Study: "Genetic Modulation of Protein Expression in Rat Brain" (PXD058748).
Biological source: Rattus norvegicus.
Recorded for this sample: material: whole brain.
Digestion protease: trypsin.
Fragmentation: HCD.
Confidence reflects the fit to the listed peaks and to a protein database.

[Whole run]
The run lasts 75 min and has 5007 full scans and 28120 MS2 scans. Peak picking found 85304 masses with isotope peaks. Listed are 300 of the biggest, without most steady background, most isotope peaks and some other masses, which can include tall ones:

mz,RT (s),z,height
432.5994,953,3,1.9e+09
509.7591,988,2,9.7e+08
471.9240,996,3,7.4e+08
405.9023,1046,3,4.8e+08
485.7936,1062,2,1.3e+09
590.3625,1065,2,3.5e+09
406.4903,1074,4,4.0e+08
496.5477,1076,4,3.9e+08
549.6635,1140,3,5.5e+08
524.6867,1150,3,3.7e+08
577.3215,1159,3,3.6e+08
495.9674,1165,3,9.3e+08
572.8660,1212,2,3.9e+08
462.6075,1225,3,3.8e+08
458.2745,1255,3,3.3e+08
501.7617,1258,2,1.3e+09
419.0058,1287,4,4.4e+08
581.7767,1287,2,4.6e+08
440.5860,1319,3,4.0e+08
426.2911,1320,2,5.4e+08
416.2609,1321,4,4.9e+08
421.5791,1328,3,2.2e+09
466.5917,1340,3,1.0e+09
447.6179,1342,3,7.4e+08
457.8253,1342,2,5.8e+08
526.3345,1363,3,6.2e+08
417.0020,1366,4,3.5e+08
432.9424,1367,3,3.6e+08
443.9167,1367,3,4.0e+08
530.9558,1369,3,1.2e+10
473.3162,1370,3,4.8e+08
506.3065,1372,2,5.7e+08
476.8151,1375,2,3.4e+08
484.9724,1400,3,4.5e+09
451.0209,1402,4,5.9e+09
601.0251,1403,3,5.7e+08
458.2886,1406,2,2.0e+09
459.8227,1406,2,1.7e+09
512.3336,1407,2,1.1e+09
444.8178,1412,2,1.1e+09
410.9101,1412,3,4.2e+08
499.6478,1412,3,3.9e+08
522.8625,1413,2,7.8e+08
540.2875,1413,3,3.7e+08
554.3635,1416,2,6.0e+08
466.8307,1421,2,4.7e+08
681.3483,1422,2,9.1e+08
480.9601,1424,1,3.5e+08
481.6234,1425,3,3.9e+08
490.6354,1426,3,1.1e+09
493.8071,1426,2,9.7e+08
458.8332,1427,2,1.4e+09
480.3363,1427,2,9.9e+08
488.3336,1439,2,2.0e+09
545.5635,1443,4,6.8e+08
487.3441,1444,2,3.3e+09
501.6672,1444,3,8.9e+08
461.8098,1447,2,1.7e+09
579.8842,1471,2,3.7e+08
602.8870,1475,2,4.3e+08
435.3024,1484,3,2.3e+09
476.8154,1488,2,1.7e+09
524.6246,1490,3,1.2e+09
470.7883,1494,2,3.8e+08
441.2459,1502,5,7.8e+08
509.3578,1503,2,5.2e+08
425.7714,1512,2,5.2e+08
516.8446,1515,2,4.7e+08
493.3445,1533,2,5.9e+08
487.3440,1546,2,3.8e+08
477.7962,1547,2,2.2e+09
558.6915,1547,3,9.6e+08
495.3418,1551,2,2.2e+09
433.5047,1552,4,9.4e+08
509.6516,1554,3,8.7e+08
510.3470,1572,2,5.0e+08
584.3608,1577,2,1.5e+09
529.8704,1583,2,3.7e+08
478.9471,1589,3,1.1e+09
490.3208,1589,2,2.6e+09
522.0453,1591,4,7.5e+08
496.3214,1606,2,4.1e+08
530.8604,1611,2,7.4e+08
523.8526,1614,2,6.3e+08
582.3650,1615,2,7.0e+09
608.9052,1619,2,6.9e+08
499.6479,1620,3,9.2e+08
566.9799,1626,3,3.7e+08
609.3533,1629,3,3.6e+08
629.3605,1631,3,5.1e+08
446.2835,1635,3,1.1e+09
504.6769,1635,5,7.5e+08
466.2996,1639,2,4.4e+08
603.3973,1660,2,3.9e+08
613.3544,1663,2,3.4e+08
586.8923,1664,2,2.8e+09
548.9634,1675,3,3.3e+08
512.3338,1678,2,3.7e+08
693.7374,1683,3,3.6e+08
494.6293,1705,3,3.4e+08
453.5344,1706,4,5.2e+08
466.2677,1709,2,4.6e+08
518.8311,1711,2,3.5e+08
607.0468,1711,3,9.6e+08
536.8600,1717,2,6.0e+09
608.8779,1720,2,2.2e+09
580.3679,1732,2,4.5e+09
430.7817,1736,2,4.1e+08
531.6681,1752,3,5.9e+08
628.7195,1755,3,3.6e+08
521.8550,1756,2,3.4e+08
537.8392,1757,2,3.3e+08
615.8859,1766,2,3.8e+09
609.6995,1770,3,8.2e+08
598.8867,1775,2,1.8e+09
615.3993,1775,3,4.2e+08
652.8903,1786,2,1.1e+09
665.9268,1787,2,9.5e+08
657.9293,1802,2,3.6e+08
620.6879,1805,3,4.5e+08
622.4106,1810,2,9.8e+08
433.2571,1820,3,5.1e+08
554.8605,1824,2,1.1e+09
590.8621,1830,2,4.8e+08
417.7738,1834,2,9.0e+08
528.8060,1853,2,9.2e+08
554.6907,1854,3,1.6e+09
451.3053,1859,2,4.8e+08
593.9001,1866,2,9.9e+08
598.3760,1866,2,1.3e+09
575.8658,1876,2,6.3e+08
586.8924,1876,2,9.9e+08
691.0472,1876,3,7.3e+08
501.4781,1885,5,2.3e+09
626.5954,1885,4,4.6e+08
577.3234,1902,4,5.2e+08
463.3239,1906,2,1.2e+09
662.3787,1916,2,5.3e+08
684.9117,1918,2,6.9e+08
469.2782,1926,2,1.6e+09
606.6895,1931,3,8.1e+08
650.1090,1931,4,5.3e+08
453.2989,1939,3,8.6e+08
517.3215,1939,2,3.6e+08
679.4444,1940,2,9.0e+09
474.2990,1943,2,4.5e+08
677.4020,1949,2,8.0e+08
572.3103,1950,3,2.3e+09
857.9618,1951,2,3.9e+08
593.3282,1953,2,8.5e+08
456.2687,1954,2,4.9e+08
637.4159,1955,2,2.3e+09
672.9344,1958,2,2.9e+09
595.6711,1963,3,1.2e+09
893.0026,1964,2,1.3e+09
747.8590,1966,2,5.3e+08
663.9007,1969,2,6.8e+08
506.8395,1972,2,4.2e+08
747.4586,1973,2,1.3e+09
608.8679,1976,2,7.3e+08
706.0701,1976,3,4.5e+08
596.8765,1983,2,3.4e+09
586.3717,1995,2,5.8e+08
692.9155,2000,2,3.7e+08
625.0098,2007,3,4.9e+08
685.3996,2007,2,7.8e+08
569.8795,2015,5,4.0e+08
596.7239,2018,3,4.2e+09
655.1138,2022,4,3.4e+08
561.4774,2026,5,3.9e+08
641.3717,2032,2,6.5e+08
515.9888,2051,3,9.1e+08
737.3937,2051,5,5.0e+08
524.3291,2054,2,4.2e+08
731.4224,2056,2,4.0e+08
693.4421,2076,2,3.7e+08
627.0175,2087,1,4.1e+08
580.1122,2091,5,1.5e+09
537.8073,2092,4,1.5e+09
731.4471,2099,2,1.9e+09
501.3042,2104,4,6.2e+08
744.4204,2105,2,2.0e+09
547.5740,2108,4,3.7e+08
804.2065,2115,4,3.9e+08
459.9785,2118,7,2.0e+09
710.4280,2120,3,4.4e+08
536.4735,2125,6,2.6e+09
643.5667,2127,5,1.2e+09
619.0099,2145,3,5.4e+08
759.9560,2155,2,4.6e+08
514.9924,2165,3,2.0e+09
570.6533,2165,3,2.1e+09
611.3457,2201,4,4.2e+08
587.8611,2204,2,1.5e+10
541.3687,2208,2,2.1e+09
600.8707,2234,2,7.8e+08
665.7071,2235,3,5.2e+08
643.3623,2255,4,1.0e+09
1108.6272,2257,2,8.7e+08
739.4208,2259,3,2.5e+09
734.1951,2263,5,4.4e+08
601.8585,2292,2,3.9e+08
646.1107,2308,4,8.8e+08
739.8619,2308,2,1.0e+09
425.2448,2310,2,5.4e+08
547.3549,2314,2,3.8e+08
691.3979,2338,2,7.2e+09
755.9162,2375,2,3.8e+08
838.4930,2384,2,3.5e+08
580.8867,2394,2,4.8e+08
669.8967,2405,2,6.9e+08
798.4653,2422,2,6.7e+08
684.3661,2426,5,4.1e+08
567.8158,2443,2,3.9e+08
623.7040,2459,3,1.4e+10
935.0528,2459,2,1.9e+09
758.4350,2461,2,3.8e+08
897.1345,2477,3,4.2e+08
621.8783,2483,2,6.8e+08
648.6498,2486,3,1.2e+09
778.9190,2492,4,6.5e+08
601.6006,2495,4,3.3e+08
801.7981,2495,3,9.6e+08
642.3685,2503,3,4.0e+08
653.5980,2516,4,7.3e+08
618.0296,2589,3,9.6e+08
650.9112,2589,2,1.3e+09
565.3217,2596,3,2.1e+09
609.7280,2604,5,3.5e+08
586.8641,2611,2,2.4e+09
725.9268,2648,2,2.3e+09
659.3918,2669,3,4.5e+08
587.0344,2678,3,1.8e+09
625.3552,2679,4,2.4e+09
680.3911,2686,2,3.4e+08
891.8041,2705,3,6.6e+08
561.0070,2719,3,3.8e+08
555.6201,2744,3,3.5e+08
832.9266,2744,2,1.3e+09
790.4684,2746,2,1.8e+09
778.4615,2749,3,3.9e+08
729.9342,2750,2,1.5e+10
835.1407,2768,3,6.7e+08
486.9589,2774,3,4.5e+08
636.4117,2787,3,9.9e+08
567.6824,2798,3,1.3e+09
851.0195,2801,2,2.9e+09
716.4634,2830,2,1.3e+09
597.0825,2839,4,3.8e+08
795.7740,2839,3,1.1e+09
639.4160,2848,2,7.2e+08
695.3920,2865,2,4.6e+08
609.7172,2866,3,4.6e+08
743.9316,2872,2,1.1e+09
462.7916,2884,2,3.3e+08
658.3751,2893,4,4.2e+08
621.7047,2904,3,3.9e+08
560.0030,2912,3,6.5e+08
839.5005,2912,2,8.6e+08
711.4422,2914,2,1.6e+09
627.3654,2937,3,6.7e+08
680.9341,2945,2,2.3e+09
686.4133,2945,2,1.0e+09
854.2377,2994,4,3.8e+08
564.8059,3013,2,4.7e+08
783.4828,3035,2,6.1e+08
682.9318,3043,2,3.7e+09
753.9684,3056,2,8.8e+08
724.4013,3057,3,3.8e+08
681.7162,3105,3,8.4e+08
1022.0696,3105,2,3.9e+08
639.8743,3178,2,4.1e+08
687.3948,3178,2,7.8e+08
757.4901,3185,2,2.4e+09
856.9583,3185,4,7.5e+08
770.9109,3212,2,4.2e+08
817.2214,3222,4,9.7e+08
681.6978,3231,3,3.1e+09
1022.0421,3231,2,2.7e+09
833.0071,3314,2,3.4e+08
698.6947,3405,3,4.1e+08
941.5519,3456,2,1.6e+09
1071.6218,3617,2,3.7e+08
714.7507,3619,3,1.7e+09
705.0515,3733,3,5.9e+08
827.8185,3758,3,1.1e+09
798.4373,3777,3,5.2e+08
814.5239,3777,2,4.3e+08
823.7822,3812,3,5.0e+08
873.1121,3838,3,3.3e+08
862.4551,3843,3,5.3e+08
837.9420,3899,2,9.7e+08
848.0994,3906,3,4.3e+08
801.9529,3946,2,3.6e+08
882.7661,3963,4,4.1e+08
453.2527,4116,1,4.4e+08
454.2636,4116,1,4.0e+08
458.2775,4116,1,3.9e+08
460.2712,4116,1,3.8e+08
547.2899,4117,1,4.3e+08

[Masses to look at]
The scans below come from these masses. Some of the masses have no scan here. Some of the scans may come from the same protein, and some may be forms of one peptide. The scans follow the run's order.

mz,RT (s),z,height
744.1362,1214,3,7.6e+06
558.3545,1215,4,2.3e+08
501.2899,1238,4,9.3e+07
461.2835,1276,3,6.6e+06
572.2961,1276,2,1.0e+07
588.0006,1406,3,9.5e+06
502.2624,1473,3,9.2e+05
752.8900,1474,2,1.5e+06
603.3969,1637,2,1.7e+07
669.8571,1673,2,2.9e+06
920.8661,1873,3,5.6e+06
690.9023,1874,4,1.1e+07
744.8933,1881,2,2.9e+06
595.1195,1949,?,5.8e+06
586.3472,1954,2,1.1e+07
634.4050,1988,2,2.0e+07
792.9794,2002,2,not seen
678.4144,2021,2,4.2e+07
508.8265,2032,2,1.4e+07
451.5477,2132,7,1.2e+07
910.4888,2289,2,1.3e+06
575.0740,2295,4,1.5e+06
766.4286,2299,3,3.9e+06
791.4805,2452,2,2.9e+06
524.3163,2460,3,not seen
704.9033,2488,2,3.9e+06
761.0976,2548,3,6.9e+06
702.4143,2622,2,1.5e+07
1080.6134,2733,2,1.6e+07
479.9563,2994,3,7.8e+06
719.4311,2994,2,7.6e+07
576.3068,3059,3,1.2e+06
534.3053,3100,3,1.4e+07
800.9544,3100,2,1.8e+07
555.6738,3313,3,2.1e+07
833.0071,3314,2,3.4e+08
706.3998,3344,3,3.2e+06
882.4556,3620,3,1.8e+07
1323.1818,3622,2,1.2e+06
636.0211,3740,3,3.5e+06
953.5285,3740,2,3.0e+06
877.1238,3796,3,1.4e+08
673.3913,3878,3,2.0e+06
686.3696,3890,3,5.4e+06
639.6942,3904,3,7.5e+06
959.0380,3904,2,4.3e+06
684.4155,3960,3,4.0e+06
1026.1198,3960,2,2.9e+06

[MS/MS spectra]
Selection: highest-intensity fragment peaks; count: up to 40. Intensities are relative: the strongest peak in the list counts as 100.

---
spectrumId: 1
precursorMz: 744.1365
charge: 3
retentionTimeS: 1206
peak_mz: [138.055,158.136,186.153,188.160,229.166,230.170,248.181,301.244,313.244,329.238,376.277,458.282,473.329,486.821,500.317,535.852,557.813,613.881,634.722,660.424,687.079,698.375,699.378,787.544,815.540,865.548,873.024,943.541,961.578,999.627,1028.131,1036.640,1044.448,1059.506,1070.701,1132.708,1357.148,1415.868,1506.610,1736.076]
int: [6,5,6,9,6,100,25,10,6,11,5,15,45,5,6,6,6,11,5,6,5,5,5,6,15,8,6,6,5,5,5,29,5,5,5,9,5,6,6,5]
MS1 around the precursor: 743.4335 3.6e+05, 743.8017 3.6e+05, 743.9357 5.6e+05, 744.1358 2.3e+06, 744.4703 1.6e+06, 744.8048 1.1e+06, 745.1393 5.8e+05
Call: [+229.1629]-VEK[+229.1629]PSVQSSK[+229.1629]PK[+229.1629] (firm, 99%)
Peak labels:
intact tag: 230.17
a1: 301.24
b1: 329.24
y1: 376.28
b2: 458.28
y2: 473.33
b5 2+: 500.32
b7 2+: 613.88
a3: 787.54
b3: 815.54
b5: 999.63
y6: 1132.71
y9: 1415.87

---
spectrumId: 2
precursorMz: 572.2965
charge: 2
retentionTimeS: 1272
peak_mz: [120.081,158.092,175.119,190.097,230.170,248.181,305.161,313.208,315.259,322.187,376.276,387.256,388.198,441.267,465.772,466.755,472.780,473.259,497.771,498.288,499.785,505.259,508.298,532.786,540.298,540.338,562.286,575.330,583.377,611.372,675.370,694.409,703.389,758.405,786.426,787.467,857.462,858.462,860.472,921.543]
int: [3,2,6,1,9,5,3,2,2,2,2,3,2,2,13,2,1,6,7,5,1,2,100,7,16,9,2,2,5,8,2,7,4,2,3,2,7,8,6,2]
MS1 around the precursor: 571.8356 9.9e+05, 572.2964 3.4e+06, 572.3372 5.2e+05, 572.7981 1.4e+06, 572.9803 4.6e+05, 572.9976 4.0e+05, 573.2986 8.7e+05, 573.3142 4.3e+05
Call: [+229.1629]-M[+15.9949]QGLM[+15.9949]FR (good, 90%)
Peak labels:
immonium F: 120.08
y1-NH3: 158.09
y1: 175.12
intact tag: 230.17
y2-NH3: 305.16
y2: 322.19
b2-CH4SO: 441.27
b3-CH4SO: 498.29
b2: 505.26
precursor-CH4SO 2+: 540.30
b3: 562.29
y5-CH4SO: 575.33
b4-CH4SO: 611.37
b4: 675.37
y6-CH4SO: 703.39
b5-CH4SO: 758.41

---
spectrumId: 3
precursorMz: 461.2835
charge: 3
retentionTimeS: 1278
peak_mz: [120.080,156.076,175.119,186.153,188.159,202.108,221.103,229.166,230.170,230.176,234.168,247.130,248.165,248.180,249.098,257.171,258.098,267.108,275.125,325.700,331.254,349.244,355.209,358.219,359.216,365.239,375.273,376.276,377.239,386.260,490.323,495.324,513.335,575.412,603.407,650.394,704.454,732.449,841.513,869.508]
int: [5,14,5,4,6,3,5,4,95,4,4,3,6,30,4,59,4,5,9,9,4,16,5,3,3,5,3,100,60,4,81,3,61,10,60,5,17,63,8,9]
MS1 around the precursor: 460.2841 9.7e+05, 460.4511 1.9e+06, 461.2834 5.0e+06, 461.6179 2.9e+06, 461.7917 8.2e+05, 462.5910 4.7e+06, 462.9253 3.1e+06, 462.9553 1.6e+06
Call: [+229.1629]-FLLEHHK[+229.1629] (firm, 99%)
Peak labels:
immonium F: 120.08
intact tag: 230.17
int. HH-CO: 247.13
int. EH-H2O: 249.10
y2 2+: 257.17
int. EH: 267.11
int. HH: 275.13
y3 2+: 325.70
a1: 349.24
y1: 376.28
b1: 377.24
b2: 490.32
y2-H2O: 495.32
y2: 513.34
a3: 575.41
b3: 603.41
y3: 650.39
a4: 704.45
b4: 732.45
a5: 841.51
b5: 869.51

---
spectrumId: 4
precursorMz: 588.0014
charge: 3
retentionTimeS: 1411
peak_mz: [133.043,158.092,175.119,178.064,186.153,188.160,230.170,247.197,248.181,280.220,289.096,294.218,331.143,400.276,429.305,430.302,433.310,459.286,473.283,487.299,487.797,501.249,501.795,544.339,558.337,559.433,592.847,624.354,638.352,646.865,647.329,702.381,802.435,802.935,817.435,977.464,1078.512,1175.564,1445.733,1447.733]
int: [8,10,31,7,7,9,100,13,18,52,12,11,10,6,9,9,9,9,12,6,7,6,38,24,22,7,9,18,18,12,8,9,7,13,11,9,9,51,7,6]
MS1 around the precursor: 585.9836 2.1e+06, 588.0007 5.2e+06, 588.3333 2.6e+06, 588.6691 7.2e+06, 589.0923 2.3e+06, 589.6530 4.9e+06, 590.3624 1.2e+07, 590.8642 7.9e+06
Call: [+229.1629]-K[+229.1629]PTC[+57.0215]GLC[+57.0215]QLAR (firm, 99%)
Peak labels:
immonium C(cam): 133.04
y1-NH3: 158.09
y1: 175.12
intact tag: 230.17
b1 2+: 294.22
int. C[+57.0215]GL: 331.14
b4 2+: 473.28
y4: 487.30
b5 2+: 501.80
b6 2+: 558.34
a1: 559.43
b7 2+: 638.35
y5: 647.33
b8 2+: 702.38
y7: 817.44
y8: 977.46
y9: 1078.51
y10: 1175.56

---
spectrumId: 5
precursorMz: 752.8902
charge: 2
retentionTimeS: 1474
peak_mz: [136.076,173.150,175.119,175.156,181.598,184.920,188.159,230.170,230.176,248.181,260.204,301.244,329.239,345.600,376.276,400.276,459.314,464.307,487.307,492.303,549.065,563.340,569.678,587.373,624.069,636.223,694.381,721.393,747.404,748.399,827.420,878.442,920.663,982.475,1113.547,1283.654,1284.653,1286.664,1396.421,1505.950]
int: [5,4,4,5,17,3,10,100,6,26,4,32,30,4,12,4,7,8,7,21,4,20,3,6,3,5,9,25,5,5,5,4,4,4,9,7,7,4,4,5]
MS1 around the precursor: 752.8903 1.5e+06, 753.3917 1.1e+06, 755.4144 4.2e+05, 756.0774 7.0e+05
Call: [+229.1629]-VYAMC[+57.0215]QM[+15.9949]K[+229.1629] (firm, 99%)
Peak labels:
immonium Y: 136.08
intact tag: 230.17
a1: 301.24
b1: 329.24
y1: 376.28
y2-CH4SO: 459.31
a2: 464.31
b2: 492.30
b3: 563.34
y3-CH4SO: 587.37
b4: 694.38
y4-CH4SO: 747.40
y5-CH4SO: 878.44
b6: 982.48

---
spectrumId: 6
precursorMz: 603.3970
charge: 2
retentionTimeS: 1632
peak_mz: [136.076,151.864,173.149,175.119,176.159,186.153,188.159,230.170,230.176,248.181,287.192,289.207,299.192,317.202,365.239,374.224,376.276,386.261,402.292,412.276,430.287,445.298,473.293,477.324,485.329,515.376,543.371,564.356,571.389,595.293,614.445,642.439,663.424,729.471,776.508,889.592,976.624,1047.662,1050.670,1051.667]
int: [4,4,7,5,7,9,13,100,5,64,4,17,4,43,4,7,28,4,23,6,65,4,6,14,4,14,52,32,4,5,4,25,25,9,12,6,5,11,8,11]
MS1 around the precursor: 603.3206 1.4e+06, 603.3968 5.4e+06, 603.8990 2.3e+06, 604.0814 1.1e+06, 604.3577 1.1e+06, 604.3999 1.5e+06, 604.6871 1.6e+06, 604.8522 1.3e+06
Call: [+229.1629]-SLIVSTK[+229.1629] (firm, 99%)
Peak labels:
intact tag: 230.17
a1: 289.21
b1: 317.20
y1: 376.28
a2: 402.29
b2-H2O: 412.28
b2: 430.29
y6 2+: 445.30
y2: 477.32
a3: 515.38
b3: 543.37
y3: 564.36
a4: 614.45
b4: 642.44
y4: 663.42
b5: 729.47
y5: 776.51
y6: 889.59

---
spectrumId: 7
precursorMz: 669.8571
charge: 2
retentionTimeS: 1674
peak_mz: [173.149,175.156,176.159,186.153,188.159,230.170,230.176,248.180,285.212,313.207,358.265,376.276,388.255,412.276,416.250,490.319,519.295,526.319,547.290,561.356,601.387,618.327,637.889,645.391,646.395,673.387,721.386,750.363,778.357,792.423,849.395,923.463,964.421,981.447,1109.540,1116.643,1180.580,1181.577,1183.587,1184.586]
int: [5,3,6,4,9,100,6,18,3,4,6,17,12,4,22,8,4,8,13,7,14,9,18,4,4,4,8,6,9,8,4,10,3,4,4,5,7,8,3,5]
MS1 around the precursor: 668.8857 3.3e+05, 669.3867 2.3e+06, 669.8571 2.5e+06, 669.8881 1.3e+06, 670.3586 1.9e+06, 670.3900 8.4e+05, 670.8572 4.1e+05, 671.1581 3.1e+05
Call: [+229.1629]-WMAC[+57.0215]ANK[+229.1629] (firm, 99%)
Peak labels:
intact tag: 230.17
y1-H2O: 358.27
y1: 376.28
a1: 388.26
b1: 416.25
y2: 490.32
a2: 519.30
b2: 547.29
y3: 561.36
b3: 618.33
y4: 721.39
a4: 750.36
b4: 778.36
y5: 792.42
b5: 849.40
y6: 923.46

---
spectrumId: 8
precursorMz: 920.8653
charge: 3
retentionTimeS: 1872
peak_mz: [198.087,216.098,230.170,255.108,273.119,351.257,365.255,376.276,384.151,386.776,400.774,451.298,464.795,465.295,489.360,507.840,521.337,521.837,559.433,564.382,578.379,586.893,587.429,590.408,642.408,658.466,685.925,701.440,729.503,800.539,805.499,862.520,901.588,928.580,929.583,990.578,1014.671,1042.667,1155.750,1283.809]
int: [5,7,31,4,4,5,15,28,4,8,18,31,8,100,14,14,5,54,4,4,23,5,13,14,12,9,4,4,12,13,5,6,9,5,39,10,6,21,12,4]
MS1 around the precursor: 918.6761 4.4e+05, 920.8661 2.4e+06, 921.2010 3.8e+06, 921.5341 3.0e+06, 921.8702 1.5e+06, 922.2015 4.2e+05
Call: [+229.1629]-K[+229.1629]AAAELLQSQGSQAGGSQTLK[+229.1629] (firm, 99%)
Peak labels:
int. QS-H2O: 198.09
int. QS: 216.10
intact tag: 230.17
int. SQG-H2O: 255.11
int. SQG: 273.12
b3 2+: 365.26
y1: 376.28
b4 2+: 400.77
b5 2+: 465.30
y2: 489.36
b6 2+: 521.84
a1: 559.43
b7 2+: 578.38
b1: 587.43
y3: 590.41
b8 2+: 642.41
b2: 658.47
b9 2+: 685.93
y4-NH3: 701.44
b3: 729.50
b4: 800.54
y5: 805.50
y6: 862.52
a5: 901.59
b5: 929.58
y8: 990.58
a6: 1014.67
b6: 1042.67
b7: 1155.75
b8: 1283.81

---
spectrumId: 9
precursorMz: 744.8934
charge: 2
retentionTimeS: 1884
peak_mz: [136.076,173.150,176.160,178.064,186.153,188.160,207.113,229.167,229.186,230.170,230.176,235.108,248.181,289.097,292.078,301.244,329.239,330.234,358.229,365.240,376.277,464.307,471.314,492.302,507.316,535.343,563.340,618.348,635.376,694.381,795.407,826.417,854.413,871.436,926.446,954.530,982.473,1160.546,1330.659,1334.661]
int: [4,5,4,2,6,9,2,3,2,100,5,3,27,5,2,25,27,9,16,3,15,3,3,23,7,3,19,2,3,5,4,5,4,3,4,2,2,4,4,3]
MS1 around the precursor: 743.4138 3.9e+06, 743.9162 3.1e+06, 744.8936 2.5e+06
Against scan 5, the neutral mass is about 15.99 Da lighter. Recurring here: scan 5's b1, b2, b3, b4, b6 and y1.
Call: [+229.1629]-VYAMC[+57.0215]QMK[+229.1629] (firm, 99%)
Peak labels:
immonium Y: 136.08
int. YA-CO: 207.11
intact tag: 230.17
int. YA: 235.11
int. C[+57.0215]Q: 289.10
int. MC[+57.0215]: 292.08
a1: 301.24
b1: 329.24
y1: 376.28
a2: 464.31
b2: 492.30
y2: 507.32
a3: 535.34
b3: 563.34
y3-NH3: 618.35
y3: 635.38
b4: 694.38
y4: 795.41
a5: 826.42
b5: 854.41
y5: 926.45
b6: 982.47
y7: 1160.55

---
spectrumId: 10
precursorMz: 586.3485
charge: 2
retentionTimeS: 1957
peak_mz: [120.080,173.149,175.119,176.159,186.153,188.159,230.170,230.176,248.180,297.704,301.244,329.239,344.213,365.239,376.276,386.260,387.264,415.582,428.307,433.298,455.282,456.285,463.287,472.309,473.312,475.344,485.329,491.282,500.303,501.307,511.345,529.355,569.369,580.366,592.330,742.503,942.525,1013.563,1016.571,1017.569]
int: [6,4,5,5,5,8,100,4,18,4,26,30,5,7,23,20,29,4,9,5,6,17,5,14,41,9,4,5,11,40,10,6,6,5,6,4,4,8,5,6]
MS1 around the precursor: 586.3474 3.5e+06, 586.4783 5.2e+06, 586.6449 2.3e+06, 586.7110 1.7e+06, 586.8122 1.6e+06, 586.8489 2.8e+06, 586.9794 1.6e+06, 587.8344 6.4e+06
Call: [+229.1629]-GGFTFGK[+229.1629] (good, 90%)
Peak labels:
immonium F: 120.08
intact tag: 230.17
b2: 344.21
y1: 376.28
y2: 433.30
a3: 463.29
b3: 491.28
y3: 580.37
b4: 592.33

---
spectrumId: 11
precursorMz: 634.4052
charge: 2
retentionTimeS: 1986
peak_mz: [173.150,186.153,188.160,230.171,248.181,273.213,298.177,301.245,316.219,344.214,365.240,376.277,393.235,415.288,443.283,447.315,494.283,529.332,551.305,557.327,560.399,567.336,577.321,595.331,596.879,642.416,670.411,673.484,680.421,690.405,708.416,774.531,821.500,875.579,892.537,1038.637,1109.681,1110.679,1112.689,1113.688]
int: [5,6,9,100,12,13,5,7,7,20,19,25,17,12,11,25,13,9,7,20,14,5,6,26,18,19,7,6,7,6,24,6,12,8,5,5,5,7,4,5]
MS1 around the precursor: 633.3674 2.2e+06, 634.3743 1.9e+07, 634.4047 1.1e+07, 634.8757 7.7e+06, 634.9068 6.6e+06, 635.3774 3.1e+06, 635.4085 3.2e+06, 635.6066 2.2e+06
Call: [+229.1629]-YTTLIAK[+229.1629] (firm, 99%)
Peak labels:
intact tag: 230.17
a1: 365.24
y1: 376.28
b1: 393.24
y2: 447.32
b2: 494.28
y3: 560.40
a3: 567.34
b3-H2O: 577.32
b3: 595.33
y4: 673.48
a4: 680.42
b4-H2O: 690.41
b4: 708.42
y5: 774.53
b5: 821.50
y6: 875.58
b6: 892.54

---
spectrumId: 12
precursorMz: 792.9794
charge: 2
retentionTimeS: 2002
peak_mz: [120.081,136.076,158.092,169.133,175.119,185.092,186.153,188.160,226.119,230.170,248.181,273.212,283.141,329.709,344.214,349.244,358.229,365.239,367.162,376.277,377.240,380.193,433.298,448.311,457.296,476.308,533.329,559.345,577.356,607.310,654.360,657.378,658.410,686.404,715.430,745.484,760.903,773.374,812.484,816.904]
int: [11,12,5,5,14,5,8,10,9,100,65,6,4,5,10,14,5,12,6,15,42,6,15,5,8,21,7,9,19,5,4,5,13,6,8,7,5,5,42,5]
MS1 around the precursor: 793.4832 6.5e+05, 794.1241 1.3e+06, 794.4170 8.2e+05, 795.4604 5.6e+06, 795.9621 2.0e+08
Call: [+229.1629]-FVTPVPGPQGK[+229.1629] (firm, 98%)
Peak labels:
immonium F: 120.08
intact tag: 230.17
int. GPQ: 283.14
a1: 349.24
y1: 376.28
b1: 377.24
int. PGPQ: 380.19
y2: 433.30
a2: 448.31
b2: 476.31
b3-H2O: 559.35
b3: 577.36
y4: 658.41
y5: 715.43
y6: 812.48

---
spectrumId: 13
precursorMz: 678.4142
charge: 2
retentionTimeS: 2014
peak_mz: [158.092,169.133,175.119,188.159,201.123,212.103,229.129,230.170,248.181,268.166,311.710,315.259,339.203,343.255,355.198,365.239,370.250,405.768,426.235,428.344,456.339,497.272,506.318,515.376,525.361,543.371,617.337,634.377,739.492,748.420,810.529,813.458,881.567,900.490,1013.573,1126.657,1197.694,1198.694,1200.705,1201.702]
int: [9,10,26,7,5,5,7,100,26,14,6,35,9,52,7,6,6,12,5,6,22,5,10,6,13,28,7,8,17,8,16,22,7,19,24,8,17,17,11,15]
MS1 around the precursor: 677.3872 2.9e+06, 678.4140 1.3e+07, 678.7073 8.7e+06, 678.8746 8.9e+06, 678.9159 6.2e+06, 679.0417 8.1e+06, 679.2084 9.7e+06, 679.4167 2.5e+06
Call: [+229.1629]-LLSPVAAASAAR (firm, 99%)
Peak labels:
y1-NH3: 158.09
y1: 175.12
int. LS: 201.12
y2-NH3: 229.13
intact tag: 230.17
int. PVA: 268.17
a1: 315.26
int. PVAA: 339.20
b1: 343.26
int. SPVA: 355.20
a2: 428.34
b2: 456.34
int. PVAAAS: 497.27
a3: 515.38
b3-H2O: 525.36
b3: 543.37
y7: 617.34
b5: 739.49
b6: 810.53
y9: 813.46
b7: 881.57
y10: 900.49
y11: 1013.57

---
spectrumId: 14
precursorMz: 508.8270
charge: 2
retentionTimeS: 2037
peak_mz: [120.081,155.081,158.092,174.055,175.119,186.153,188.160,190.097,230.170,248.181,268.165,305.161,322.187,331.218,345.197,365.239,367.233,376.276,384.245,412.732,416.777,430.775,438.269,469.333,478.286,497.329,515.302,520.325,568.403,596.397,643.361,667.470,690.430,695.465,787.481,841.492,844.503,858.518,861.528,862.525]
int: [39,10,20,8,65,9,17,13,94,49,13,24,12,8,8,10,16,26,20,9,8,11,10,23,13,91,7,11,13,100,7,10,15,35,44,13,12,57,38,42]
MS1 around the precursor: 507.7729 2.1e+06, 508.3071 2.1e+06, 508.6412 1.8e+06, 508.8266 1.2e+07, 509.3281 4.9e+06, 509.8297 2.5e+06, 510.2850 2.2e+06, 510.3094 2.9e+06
Call: [+229.1629]-PGIVVFR (firm, 99%)
Peak labels:
immonium F: 120.08
y1-NH3: 158.09
y1: 175.12
intact tag: 230.17
y2-NH3: 305.16
y2: 322.19
b2: 384.25
a3: 469.33
b3: 497.33
y4: 520.33
a4: 568.40
b4: 596.40
a5: 667.47
y6: 690.43
b5: 695.47

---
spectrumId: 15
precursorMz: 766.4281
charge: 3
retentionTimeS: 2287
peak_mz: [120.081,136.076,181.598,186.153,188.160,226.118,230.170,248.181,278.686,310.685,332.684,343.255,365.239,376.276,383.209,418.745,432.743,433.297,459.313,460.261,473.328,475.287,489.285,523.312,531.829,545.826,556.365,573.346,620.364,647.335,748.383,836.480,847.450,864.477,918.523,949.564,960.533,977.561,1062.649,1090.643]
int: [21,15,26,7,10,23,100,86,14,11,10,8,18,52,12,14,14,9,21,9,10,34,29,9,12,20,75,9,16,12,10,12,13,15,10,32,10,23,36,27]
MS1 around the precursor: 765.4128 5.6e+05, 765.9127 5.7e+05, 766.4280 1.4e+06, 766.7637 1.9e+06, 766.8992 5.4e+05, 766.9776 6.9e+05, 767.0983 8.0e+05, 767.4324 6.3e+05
Call: [+229.1629]-YRDTVLLPQTNFPM[+15.9949]K[+229.1629] (firm, 99%)
Peak labels:
immonium F: 120.08
immonium Y: 136.08
intact tag: 230.17
y3-CH4SO 2+: 278.69
y3 2+: 310.69
b3 2+: 332.68
a1: 365.24
y1: 376.28
b4 2+: 383.21
b5 2+: 432.74
y2-CH4SO: 459.31
b6 2+: 489.29
y2: 523.31
b7 2+: 545.83
y3-CH4SO: 556.37
y3: 620.36
b3-NH3: 647.34
b4-NH3: 748.38
a5: 836.48
b5-NH3: 847.45
b5: 864.48
y6-CH4SO: 918.52
a6: 949.56
b6-NH3: 960.53
b6: 977.56
a7: 1062.65
b7: 1090.64

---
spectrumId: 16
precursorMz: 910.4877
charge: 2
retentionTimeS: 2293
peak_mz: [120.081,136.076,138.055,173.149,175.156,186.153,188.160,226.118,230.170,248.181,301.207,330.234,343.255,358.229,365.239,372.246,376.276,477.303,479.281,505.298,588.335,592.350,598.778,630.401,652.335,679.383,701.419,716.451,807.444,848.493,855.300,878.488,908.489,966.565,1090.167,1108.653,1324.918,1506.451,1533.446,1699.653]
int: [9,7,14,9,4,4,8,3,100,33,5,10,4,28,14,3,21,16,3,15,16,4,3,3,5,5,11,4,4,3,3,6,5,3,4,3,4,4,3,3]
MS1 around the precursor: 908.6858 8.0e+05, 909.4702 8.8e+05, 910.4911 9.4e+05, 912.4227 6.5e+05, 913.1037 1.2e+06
Call: [+229.1629]-QFM[+15.9949]IFTQSSEK[+229.1629] (firm, 99%)
Peak labels:
immonium F: 120.08
intact tag: 230.17
a1: 330.23
b1: 358.23
y1: 376.28
a2: 477.30
b2: 505.30
b3-CH4SO: 588.34
y3: 592.35
b3: 652.34
y4: 679.38
b4-CH4SO: 701.42
y5: 807.44
b5-CH4SO: 848.49
precursor-CH4SO 2+: 878.49
y6: 908.49

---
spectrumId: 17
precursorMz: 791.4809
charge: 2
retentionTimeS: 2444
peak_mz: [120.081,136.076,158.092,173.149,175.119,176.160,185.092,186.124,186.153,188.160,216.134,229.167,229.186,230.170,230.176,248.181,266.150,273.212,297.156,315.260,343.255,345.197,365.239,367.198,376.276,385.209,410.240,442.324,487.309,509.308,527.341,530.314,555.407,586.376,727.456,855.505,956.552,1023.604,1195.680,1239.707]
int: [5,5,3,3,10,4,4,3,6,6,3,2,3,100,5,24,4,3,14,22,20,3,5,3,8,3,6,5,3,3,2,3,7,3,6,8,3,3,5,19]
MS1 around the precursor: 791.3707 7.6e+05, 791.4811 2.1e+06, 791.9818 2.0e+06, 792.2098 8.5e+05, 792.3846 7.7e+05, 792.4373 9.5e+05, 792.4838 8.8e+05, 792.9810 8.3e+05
Call: [+229.1629]-LPSVTPAQIVTAR (firm, 99%)
Peak labels:
y1-NH3: 158.09
y1: 175.12
intact tag: 230.17
int. PAQ: 297.16
a1: 315.26
b1: 343.26
int. PSVT: 385.21
int. PAQI: 410.24
int. PAQIV: 509.31
b3: 527.34
b5: 727.46
y8: 855.51
y9: 956.55
b8: 1023.60
y12: 1239.71

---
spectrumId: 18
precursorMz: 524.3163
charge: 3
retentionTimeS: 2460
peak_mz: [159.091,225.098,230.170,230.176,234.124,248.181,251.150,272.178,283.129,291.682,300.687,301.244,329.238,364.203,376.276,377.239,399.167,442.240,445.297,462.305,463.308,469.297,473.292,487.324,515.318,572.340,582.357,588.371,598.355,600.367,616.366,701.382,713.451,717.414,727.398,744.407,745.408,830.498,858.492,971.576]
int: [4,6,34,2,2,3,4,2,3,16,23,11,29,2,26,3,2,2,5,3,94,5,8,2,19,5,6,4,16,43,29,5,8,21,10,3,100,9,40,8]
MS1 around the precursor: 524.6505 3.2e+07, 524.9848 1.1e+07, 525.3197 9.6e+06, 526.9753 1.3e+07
Call: [+229.1629]-VWTELIHSK[+229.1629] (firm, 99%)
Peak labels:
immonium W: 159.09
int. HS: 225.10
intact tag: 230.17
int. IH: 251.15
y3-H2O 2+: 291.68
y3 2+: 300.69
a1: 301.24
b1: 329.24
y1: 376.28
y2-H2O: 445.30
y2: 463.31
a2: 487.32
b2: 515.32
y3-H2O: 582.36
a3: 588.37
b3-H2O: 598.36
y3: 600.37
b3: 616.37
y4: 713.45
a4: 717.41
b4-H2O: 727.40
b4: 745.41
a5: 830.50
b5: 858.49
b6: 971.58

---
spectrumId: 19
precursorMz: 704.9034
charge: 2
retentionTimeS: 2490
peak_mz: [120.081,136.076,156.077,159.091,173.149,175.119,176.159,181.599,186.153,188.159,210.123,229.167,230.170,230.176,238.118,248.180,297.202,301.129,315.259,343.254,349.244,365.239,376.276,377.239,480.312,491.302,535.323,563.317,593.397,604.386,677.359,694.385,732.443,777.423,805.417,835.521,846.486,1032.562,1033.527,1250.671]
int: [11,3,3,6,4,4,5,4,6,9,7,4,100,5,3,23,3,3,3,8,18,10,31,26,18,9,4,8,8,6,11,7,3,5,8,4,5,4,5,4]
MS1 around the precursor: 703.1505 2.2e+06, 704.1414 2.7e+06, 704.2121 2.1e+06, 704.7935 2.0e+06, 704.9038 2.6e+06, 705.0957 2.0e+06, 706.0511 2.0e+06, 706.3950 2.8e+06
Call: [+229.1629]-FWNQLDK[+229.1629] (firm, 99%)
Peak labels:
immonium F: 120.08
immonium W: 159.09
intact tag: 230.17
a1: 349.24
y1: 376.28
b1: 377.24
y2: 491.30
a2: 535.32
b2: 563.32
y3: 604.39
b3: 677.36
y4: 732.44
a4: 777.42
b4: 805.42
y5: 846.49
y6: 1032.56
b6: 1033.53

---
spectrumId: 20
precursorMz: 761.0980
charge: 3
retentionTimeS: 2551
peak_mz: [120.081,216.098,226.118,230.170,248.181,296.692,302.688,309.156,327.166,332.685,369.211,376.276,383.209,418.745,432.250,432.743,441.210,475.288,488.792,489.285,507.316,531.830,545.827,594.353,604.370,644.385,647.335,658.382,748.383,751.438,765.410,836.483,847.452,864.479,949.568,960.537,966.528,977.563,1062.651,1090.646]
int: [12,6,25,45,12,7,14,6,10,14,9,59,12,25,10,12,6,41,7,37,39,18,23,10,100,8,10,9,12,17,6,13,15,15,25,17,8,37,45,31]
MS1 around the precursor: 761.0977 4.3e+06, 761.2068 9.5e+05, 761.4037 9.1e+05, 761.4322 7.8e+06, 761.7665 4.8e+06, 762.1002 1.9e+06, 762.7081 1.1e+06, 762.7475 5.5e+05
Relative to scan 15, the neutral mass is about 15.99 Da lighter. The peaks in common include scan 15's b4 2+, b5, b5 2+, b6, b6 2+, b7, b7 2+ and y1. Shifted by that mass, divided by the ion's charge: scan 15's y2 to 507.32, y3 to 604.37, y3 2+ to 302.69.
Call: [+229.1629]-YRDTVLLPQTNFPMK[+229.1629] (firm, 99%)
Peak labels:
immonium F: 120.08
int. TN: 216.10
int. PQ: 226.12
intact tag: 230.17
y3 2+: 302.69
int. PQT-H2O: 309.16
int. PQT: 327.17
b3 2+: 332.69
y1: 376.28
b4 2+: 383.21
b5 2+: 432.74
int. PQTN: 441.21
b6 2+: 489.29
y2: 507.32
b7 2+: 545.83
b8 2+: 594.35
y3: 604.37
b3-NH3: 647.34
b9 2+: 658.38
b4-NH3: 748.38
y4: 751.44
b4: 765.41
a5: 836.48
b5-NH3: 847.45
b5: 864.48
a6: 949.57
b6-NH3: 960.54
y6: 966.53
b6: 977.56
a7: 1062.65
b7: 1090.65

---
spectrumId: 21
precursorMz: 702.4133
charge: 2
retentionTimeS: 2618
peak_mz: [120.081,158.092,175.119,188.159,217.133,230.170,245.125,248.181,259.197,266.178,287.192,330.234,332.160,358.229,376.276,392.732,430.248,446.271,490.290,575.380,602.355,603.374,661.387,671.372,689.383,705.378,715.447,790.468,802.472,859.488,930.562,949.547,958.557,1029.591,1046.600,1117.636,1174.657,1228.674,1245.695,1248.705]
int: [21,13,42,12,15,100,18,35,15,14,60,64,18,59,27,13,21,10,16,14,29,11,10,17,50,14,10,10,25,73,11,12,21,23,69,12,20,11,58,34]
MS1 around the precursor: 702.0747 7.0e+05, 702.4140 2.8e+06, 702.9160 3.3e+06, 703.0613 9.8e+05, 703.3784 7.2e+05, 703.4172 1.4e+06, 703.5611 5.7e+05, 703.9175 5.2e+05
Call: [+229.1629]-GAPFSLGVALSR (firm, 99%)
Peak labels:
immonium F: 120.08
y1-NH3: 158.09
y1: 175.12
intact tag: 230.17
y2-NH3: 245.13
a1: 259.20
b1: 287.19
a2: 330.23
int. PFS: 332.16
b2: 358.23
y4: 446.27
b4: 602.36
a5: 661.39
b5-H2O: 671.37
b5: 689.38
y7: 715.45
b6: 802.47
b7: 859.49
a8: 930.56
y9: 949.55
b8: 958.56
b9: 1029.59
y10: 1046.60
y11: 1117.64

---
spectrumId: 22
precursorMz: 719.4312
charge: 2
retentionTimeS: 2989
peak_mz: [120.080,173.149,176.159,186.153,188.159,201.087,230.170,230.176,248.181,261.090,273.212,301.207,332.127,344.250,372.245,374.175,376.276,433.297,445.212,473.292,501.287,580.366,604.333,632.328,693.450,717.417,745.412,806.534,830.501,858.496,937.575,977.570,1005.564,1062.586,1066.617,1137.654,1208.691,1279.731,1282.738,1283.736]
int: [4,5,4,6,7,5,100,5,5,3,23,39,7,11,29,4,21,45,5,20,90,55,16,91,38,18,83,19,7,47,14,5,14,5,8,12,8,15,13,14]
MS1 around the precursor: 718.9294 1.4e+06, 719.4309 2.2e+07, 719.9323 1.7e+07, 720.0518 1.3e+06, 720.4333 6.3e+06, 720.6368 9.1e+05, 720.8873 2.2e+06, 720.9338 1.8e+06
Call: [+229.1629]-AAEMLLFGK[+229.1629] (firm, 99%)
Peak labels:
immonium F: 120.08
int. AE: 201.09
intact tag: 230.17
int. EM: 261.09
a1: 273.21
b1: 301.21
int. AEM: 332.13
a2: 344.25
b2: 372.25
int. EML: 374.18
y1: 376.28
y2: 433.30
int. AEML: 445.21
a3: 473.29
b3: 501.29
y3: 580.37
a4: 604.33
b4: 632.33
y4: 693.45
a5: 717.42
b5: 745.41
y5: 806.53
a6: 830.50
b6: 858.50
y6: 937.58
a7: 977.57
b7: 1005.56
b8: 1062.59
y7: 1066.62
y8: 1137.65

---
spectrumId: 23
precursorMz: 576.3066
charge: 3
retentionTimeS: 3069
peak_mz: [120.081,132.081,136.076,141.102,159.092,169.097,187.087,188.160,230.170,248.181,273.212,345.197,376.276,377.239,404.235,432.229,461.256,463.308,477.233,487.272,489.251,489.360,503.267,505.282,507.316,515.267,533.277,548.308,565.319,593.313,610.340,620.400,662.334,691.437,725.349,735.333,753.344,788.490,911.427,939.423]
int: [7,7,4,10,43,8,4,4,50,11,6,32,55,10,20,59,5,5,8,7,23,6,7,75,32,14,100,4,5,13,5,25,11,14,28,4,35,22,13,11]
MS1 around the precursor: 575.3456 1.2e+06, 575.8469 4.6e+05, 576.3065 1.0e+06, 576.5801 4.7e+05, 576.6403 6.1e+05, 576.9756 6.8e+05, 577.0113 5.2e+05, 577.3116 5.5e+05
Call: [+229.1629]-FESC[+57.0215]WPALMK[+229.1629] (firm, 99%)
Peak labels:
immonium F: 120.08
immonium W: 159.09
intact tag: 230.17
y1: 376.28
b1: 377.24
y2: 507.32
a3: 565.32
b3: 593.31
y3: 620.40
y4: 691.44
a4: 725.35
b4-H2O: 735.33
b4: 753.34
y5: 788.49
a5: 911.43
b5: 939.42

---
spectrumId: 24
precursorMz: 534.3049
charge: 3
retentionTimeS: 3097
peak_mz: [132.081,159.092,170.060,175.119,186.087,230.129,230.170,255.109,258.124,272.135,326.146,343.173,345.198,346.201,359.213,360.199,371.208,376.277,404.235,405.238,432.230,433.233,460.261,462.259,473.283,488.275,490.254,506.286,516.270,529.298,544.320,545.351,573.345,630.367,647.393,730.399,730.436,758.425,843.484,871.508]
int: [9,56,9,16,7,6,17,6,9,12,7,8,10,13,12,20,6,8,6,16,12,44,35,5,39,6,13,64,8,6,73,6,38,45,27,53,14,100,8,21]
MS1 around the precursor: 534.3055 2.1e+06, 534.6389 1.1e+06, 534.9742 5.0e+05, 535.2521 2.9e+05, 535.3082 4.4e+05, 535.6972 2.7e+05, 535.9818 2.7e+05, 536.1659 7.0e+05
Call: [+229.1629]-ETLGQIWALANR (firm, 99%)
Peak labels:
immonium W: 159.09
y1: 175.12
int. GQ: 186.09
int. WA-CO: 230.13
intact tag: 230.17
int. WA: 258.12
y2-NH3: 272.14
y3-NH3: 343.17
b1: 359.21
y3: 360.20
int. IWA: 371.21
b2: 460.26
y4: 473.28
y5: 544.32
a3: 545.35
b3: 573.35
b4: 630.37
y6: 730.40
b5: 758.43
y7: 843.48
b6: 871.51

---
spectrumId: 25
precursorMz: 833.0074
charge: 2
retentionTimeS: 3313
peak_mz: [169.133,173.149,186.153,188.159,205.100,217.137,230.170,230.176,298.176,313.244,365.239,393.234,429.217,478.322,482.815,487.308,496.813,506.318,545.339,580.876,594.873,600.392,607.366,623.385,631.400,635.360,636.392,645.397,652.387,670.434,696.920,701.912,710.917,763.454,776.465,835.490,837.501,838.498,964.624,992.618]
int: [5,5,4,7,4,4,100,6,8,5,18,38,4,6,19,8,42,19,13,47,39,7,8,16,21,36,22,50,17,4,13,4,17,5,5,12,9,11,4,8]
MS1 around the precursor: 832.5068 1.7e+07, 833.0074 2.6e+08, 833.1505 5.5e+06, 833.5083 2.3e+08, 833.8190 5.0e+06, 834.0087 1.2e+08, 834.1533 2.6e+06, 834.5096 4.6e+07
Call: [+229.1629]-YLEK[+229.1629]PVTMLL (firm, 99%)
Peak labels:
intact tag: 230.17
int. PVT: 298.18
a1: 365.24
b1: 393.23
int. PVTM: 429.22
a2: 478.32
int. EK[+229.1629]: 487.31
b2: 506.32
b5 2+: 545.34
b6 2+: 594.87
int. LEK[+229.1629]: 600.39
a3: 607.37
b3: 635.36
b7-H2O 2+: 636.39
b7 2+: 645.40
b8-H2O 2+: 701.91
b8 2+: 710.92
a4: 964.62
b4: 992.62

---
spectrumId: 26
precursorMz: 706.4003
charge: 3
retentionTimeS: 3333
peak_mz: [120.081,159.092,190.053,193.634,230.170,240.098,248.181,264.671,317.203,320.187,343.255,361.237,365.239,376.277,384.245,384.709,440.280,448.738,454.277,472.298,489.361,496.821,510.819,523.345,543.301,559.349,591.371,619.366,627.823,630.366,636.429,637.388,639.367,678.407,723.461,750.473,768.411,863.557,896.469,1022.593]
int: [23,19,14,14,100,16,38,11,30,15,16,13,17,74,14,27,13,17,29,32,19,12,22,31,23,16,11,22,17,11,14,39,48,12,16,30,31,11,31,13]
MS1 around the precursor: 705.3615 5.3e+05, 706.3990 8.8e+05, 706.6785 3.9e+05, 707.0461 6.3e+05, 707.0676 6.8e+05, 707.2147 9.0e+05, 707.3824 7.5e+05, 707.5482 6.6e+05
Call: [+229.1629]-SPPQEQINMLLNFK[+229.1629] (firm, 99%)
Peak labels:
immonium F: 120.08
intact tag: 230.17
b1: 317.20
y1: 376.28
y2: 523.35
y3: 637.39
b4: 639.37
y4: 750.47
b5: 768.41
y5: 863.56
b6: 896.47

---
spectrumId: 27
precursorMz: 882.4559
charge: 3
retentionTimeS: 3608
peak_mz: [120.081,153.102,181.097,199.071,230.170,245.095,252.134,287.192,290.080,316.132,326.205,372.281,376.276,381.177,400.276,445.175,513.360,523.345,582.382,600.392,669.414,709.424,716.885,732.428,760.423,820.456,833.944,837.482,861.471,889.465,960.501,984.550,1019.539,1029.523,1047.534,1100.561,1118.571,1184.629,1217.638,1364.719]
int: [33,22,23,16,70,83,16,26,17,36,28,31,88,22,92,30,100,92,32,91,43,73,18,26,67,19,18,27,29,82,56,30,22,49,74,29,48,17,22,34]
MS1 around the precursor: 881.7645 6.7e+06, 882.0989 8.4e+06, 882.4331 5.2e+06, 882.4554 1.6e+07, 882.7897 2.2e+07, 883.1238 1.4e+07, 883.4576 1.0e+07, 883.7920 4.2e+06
Call: [+229.1629]-GILSC[+57.0215]EASAVPM[+15.9949]AEFQWFK[+229.1629] (firm, 99%)
Peak labels:
immonium F: 120.08
intact tag: 230.17
int. PM[+15.9949]: 245.10
b1: 287.19
int. C[+57.0215]E: 290.08
int. PM[+15.9949]A: 316.13
a2: 372.28
y1: 376.28
b2: 400.28
int. PM[+15.9949]AE: 445.18
b3: 513.36
y2: 523.35
b4-H2O: 582.38
b4: 600.39
y3: 709.42
a5: 732.43
b5: 760.42
y4-NH3: 820.46
y4: 837.48
a6: 861.47
b6: 889.47
b7: 960.50
y5: 984.55
a8: 1019.54
b8-H2O: 1029.52
b8: 1047.53
b9-H2O: 1100.56
b9: 1118.57
y7: 1184.63
b10: 1217.64
y9-CH4SO: 1364.72

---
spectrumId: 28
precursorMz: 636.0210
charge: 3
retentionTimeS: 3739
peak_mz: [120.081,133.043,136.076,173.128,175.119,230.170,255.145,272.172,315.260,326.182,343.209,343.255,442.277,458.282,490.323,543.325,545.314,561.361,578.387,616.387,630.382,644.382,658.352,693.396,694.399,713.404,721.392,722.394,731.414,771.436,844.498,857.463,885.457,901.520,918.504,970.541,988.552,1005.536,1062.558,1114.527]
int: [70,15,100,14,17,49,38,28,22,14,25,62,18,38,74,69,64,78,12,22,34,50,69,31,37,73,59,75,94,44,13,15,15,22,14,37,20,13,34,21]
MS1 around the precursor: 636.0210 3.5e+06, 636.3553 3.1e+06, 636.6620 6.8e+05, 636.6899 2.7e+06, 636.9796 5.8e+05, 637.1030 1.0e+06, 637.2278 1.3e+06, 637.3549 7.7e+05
Call: [+229.1629]-LDSVSIGSFLDTVAPR (firm, 99%)
Peak labels:
immonium F: 120.08
y1: 175.12
intact tag: 230.17
y2-NH3: 255.15
y2: 272.17
a1: 315.26
y3-NH3: 326.18
y3: 343.21
b1: 343.26
y4: 442.28
b2: 458.28
y5: 543.33
b3: 545.31
a4: 616.39
b4: 644.38
y6: 658.35
b5-H2O: 713.40
b5: 731.41
y7: 771.44
b6: 844.50
b7: 901.52
y8: 918.50
b8-H2O: 970.54
b8: 988.55
y9: 1005.54
y10: 1062.56

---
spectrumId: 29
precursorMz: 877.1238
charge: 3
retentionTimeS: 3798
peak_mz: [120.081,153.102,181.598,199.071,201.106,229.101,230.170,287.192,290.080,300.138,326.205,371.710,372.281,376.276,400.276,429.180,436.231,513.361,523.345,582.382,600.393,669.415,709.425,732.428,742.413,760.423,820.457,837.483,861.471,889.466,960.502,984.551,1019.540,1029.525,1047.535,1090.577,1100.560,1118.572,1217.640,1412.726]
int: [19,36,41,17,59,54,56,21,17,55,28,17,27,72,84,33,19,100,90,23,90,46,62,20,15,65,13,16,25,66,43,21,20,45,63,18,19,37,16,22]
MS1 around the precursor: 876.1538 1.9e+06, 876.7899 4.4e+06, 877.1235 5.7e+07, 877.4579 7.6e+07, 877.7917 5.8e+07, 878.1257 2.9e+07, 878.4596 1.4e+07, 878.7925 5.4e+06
Compared with scan 27, the neutral mass is about 16.00 Da lighter. Recurring here: that scan's b8, b9, b10, y1, y2, y3, y4 and y5.
Call: [+229.1629]-GILSC[+57.0215]EASAVPMAEFQWFK[+229.1629] (firm, 99%)
Peak labels:
immonium F: 120.08
int. PM-CO: 201.11
int. PM: 229.10
intact tag: 230.17
b1: 287.19
int. C[+57.0215]E: 290.08
int. PMA: 300.14
a2: 372.28
y1: 376.28
b2: 400.28
int. PMAE: 429.18
b3: 513.36
y2: 523.35
b4-H2O: 582.38
b4: 600.39
y3: 709.43
a5: 732.43
b5-H2O: 742.41
b5: 760.42
y4-NH3: 820.46
y4: 837.48
a6: 861.47
b6: 889.47
b7: 960.50
y5: 984.55
a8: 1019.54
b8-H2O: 1029.53
b8: 1047.54
a9: 1090.58
b9-H2O: 1100.56
b9: 1118.57
b10: 1217.64
y9: 1412.73

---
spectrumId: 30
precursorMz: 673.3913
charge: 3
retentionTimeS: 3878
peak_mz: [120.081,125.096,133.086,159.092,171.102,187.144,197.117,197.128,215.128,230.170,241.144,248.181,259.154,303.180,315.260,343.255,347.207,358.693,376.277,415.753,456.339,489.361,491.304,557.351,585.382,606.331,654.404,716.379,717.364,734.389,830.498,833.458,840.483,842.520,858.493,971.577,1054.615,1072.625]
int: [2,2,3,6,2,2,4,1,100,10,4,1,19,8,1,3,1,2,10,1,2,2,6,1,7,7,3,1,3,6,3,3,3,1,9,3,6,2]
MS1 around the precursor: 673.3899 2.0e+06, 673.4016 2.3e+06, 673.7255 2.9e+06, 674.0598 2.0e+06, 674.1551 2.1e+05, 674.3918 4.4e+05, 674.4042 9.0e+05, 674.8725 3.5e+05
Call: [+229.1629]-LLESWLTLVQDDK[+229.1629] (firm, 99%)
Peak labels:
immonium W: 159.09
intact tag: 230.17
a1: 315.26
b1: 343.26
y4-H2O 2+: 358.69
y1: 376.28
b2: 456.34
y2: 491.30
b3: 585.38
y3: 606.33
b4-H2O: 654.40
y4-H2O: 716.38
y4-NH3: 717.36
y4: 734.39
a5: 830.50
y5: 833.46
b5-H2O: 840.48
b5: 858.49
b6: 971.58
b7-H2O: 1054.62
b7: 1072.63

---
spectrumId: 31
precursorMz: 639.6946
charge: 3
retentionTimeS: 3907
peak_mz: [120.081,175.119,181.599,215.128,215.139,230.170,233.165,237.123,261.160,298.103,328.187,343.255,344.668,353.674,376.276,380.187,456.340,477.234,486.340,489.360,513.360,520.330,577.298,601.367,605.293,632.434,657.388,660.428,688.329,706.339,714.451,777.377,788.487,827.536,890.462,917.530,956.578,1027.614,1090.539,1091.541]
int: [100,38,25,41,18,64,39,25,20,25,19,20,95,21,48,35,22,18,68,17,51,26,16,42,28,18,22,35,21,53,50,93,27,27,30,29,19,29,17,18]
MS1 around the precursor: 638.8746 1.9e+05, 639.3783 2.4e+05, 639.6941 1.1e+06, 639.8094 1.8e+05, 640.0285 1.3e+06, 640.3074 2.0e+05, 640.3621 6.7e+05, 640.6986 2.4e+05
Call: [+229.1629]-SC[+57.0215]QTALAEILDVLVR (firm, 99%)
Peak labels:
y1: 175.12
intact tag: 230.17
int. LDV: 328.19
b2: 477.23
y4: 486.34
a3: 577.30
y5: 601.37
b3: 605.29
b4-H2O: 688.33
b4: 706.34
y6: 714.45
b5: 777.38
y7: 827.54
b6: 890.46
y8: 956.58
y9: 1027.61
b8: 1090.54
b8 isotope: 1091.54

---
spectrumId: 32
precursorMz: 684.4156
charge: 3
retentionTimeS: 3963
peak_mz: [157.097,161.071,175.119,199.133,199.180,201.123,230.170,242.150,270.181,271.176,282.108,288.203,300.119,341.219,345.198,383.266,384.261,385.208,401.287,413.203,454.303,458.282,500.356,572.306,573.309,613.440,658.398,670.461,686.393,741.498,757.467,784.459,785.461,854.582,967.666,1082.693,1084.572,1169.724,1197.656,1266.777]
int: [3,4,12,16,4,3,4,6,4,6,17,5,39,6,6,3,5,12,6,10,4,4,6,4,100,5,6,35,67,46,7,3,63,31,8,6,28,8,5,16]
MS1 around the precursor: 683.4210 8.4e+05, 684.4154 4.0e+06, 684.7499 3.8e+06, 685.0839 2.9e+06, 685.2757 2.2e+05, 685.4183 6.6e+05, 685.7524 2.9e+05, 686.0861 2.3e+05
Call: [+229.1629]-DLDIVPSDIIAGLVLLR (firm, 99%)
Peak labels:
y1: 175.12
intact tag: 230.17
int. IAG: 242.15
int. GLV: 270.18
y2-NH3: 271.18
int. PSD-H2O: 282.11
y2: 288.20
int. PSD: 300.12
int. AGLV: 341.22
b1: 345.20
int. GLVL: 383.27
y3-NH3: 384.26
y3: 401.29
int. PSDI: 413.20
b2: 458.28
y4: 500.36
b3: 573.31
y5: 613.44
a4: 658.40
y6: 670.46
b4: 686.39
y7: 741.50
a5: 757.47
b5: 785.46
y8: 854.58
y9: 967.67
y10: 1082.69
b8: 1084.57
y11: 1169.72
b9: 1197.66
y12: 1266.78

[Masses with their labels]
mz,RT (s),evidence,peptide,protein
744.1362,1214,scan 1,[+229.1629]-VEK[+229.1629]PSVQSSK[+229.1629]PK[+229.1629],Map6
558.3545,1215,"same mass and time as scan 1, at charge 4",[+229.1629]-VEK[+229.1629]PSVQSSK[+229.1629]PK[+229.1629],Map6
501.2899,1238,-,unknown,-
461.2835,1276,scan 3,[+229.1629]-FLLEHHK[+229.1629],Dcun1d1
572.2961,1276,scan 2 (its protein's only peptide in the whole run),[+229.1629]-M[+15.9949]QGLM[+15.9949]FR,Fam136a (rests on one peptide)
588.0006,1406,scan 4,[+229.1629]-K[+229.1629]PTC[+57.0215]GLC[+57.0215]QLAR,Dagla
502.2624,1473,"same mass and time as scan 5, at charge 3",[+229.1629]-VYAMC[+57.0215]QM[+15.9949]K[+229.1629],Sec24b
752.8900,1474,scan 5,[+229.1629]-VYAMC[+57.0215]QM[+15.9949]K[+229.1629],Sec24b
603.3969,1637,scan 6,[+229.1629]-SLIVSTK[+229.1629],Wdfy3
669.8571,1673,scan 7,[+229.1629]-WMAC[+57.0215]ANK[+229.1629],Cacna2d3
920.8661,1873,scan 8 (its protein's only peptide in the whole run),[+229.1629]-K[+229.1629]AAAELLQSQGSQAGGSQTLK[+229.1629],Septin6 (rests on one peptide)
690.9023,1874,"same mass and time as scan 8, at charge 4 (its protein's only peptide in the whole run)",[+229.1629]-K[+229.1629]AAAELLQSQGSQAGGSQTLK[+229.1629],Septin6 (rests on one peptide)
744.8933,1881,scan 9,[+229.1629]-VYAMC[+57.0215]QMK[+229.1629],Sec24b
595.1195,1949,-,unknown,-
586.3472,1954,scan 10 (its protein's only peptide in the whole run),[+229.1629]-GGFTFGK[+229.1629],Nup153 (rests on one peptide)
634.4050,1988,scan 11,[+229.1629]-YTTLIAK[+229.1629],Tes
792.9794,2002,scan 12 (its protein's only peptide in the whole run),[+229.1629]-FVTPVPGPQGK[+229.1629],Zfp609 (rests on one peptide)
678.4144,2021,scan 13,[+229.1629]-LLSPVAAASAAR,Dagla
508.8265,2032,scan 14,[+229.1629]-PGIVVFR,Dagla
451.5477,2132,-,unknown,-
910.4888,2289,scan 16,[+229.1629]-QFM[+15.9949]IFTQSSEK[+229.1629],Dcun1d1
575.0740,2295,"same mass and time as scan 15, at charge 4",[+229.1629]-YRDTVLLPQTNFPM[+15.9949]K[+229.1629],Iars2
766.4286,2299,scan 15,[+229.1629]-YRDTVLLPQTNFPM[+15.9949]K[+229.1629],Iars2
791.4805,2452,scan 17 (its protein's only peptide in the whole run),[+229.1629]-LPSVTPAQIVTAR,Rsph4a (rests on one peptide)
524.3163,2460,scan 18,[+229.1629]-VWTELIHSK[+229.1629],Wdfy3
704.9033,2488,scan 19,[+229.1629]-FWNQLDK[+229.1629],Map6
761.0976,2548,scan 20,[+229.1629]-YRDTVLLPQTNFPMK[+229.1629],Iars2
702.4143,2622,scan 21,[+229.1629]-GAPFSLGVALSR,Cacna2d3
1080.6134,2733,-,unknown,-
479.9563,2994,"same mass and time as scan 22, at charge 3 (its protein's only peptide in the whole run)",[+229.1629]-AAEMLLFGK[+229.1629],Eci2 (rests on one peptide)
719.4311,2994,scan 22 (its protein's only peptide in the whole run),[+229.1629]-AAEMLLFGK[+229.1629],Eci2 (rests on one peptide)
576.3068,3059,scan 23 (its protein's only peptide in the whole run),[+229.1629]-FESC[+57.0215]WPALMK[+229.1629],Ift22 (rests on one peptide)
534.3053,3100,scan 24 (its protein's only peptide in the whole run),[+229.1629]-ETLGQIWALANR,Synrg (rests on one peptide)
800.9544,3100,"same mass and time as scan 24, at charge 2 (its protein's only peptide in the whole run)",[+229.1629]-ETLGQIWALANR,Synrg (rests on one peptide)
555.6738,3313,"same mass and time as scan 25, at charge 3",[+229.1629]-YLEK[+229.1629]PVTMLL,Dlat
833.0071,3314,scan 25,[+229.1629]-YLEK[+229.1629]PVTMLL,Dlat
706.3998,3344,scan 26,[+229.1629]-SPPQEQINMLLNFK[+229.1629],Ryr2
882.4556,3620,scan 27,[+229.1629]-GILSC[+57.0215]EASAVPM[+15.9949]AEFQWFK[+229.1629],Opcml
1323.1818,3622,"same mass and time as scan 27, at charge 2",[+229.1629]-GILSC[+57.0215]EASAVPM[+15.9949]AEFQWFK[+229.1629],Opcml
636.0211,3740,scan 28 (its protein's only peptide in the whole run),[+229.1629]-LDSVSIGSFLDTVAPR,Lurap1 (rests on one peptide)
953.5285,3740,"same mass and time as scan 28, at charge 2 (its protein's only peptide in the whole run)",[+229.1629]-LDSVSIGSFLDTVAPR,Lurap1 (rests on one peptide)
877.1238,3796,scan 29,[+229.1629]-GILSC[+57.0215]EASAVPMAEFQWFK[+229.1629],Opcml
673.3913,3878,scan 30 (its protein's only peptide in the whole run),[+229.1629]-LLESWLTLVQDDK[+229.1629],Xpo4 (rests on one peptide)
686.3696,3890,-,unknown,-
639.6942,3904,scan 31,[+229.1629]-SC[+57.0215]QTALAEILDVLVR,Iars2
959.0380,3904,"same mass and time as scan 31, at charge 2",[+229.1629]-SC[+57.0215]QTALAEILDVLVR,Iars2
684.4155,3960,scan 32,[+229.1629]-DLDIVPSDIIAGLVLLR,Dagla
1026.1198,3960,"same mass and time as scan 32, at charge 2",[+229.1629]-DLDIVPSDIIAGLVLLR,Dagla

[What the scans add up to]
- Scans 1 and 19: 2 peptides of Microtubule-associated protein 6 (Map6, Q63560). These scans cover residues 15-21 and 549-560 of its 952 residues.
- Scans 3 and 16: 2 peptides of DCN1-like protein (Dcun1d1, A0A8I5ZYZ4). These scans cover residues 29-39 and 214-220 of its 274 residues.
- Scans 4, 13, 14 and 32: 4 peptides of Diacylglycerol lipase-alpha (Dagla, Q5YLM1). These scans cover residues 2-8, 228-244, 312-322 and 742-753 of its 1044 residues.
- Scans 6 and 18: 2 peptides of WD repeat and FYVE domain-containing protein 3 (Wdfy3, A0A8I6A7K7). These scans cover residues 1149-1155 and 2203-2211 of its 3525 residues.
- Scans 7 and 21: 2 peptides of Voltage-dependent calcium channel subunit alpha-2/delta-3 (Cacna2d3, Q8CFG5). These scans cover residues 409-415 and 605-616 of its 1085 residues.
- Scans 15, 20 and 31: 2 peptides of Isoleucine--tRNA ligase, mitochondrial (Iars2, A0A0G2K261). These scans cover residues 60-74 and 818-832 of its 986 residues.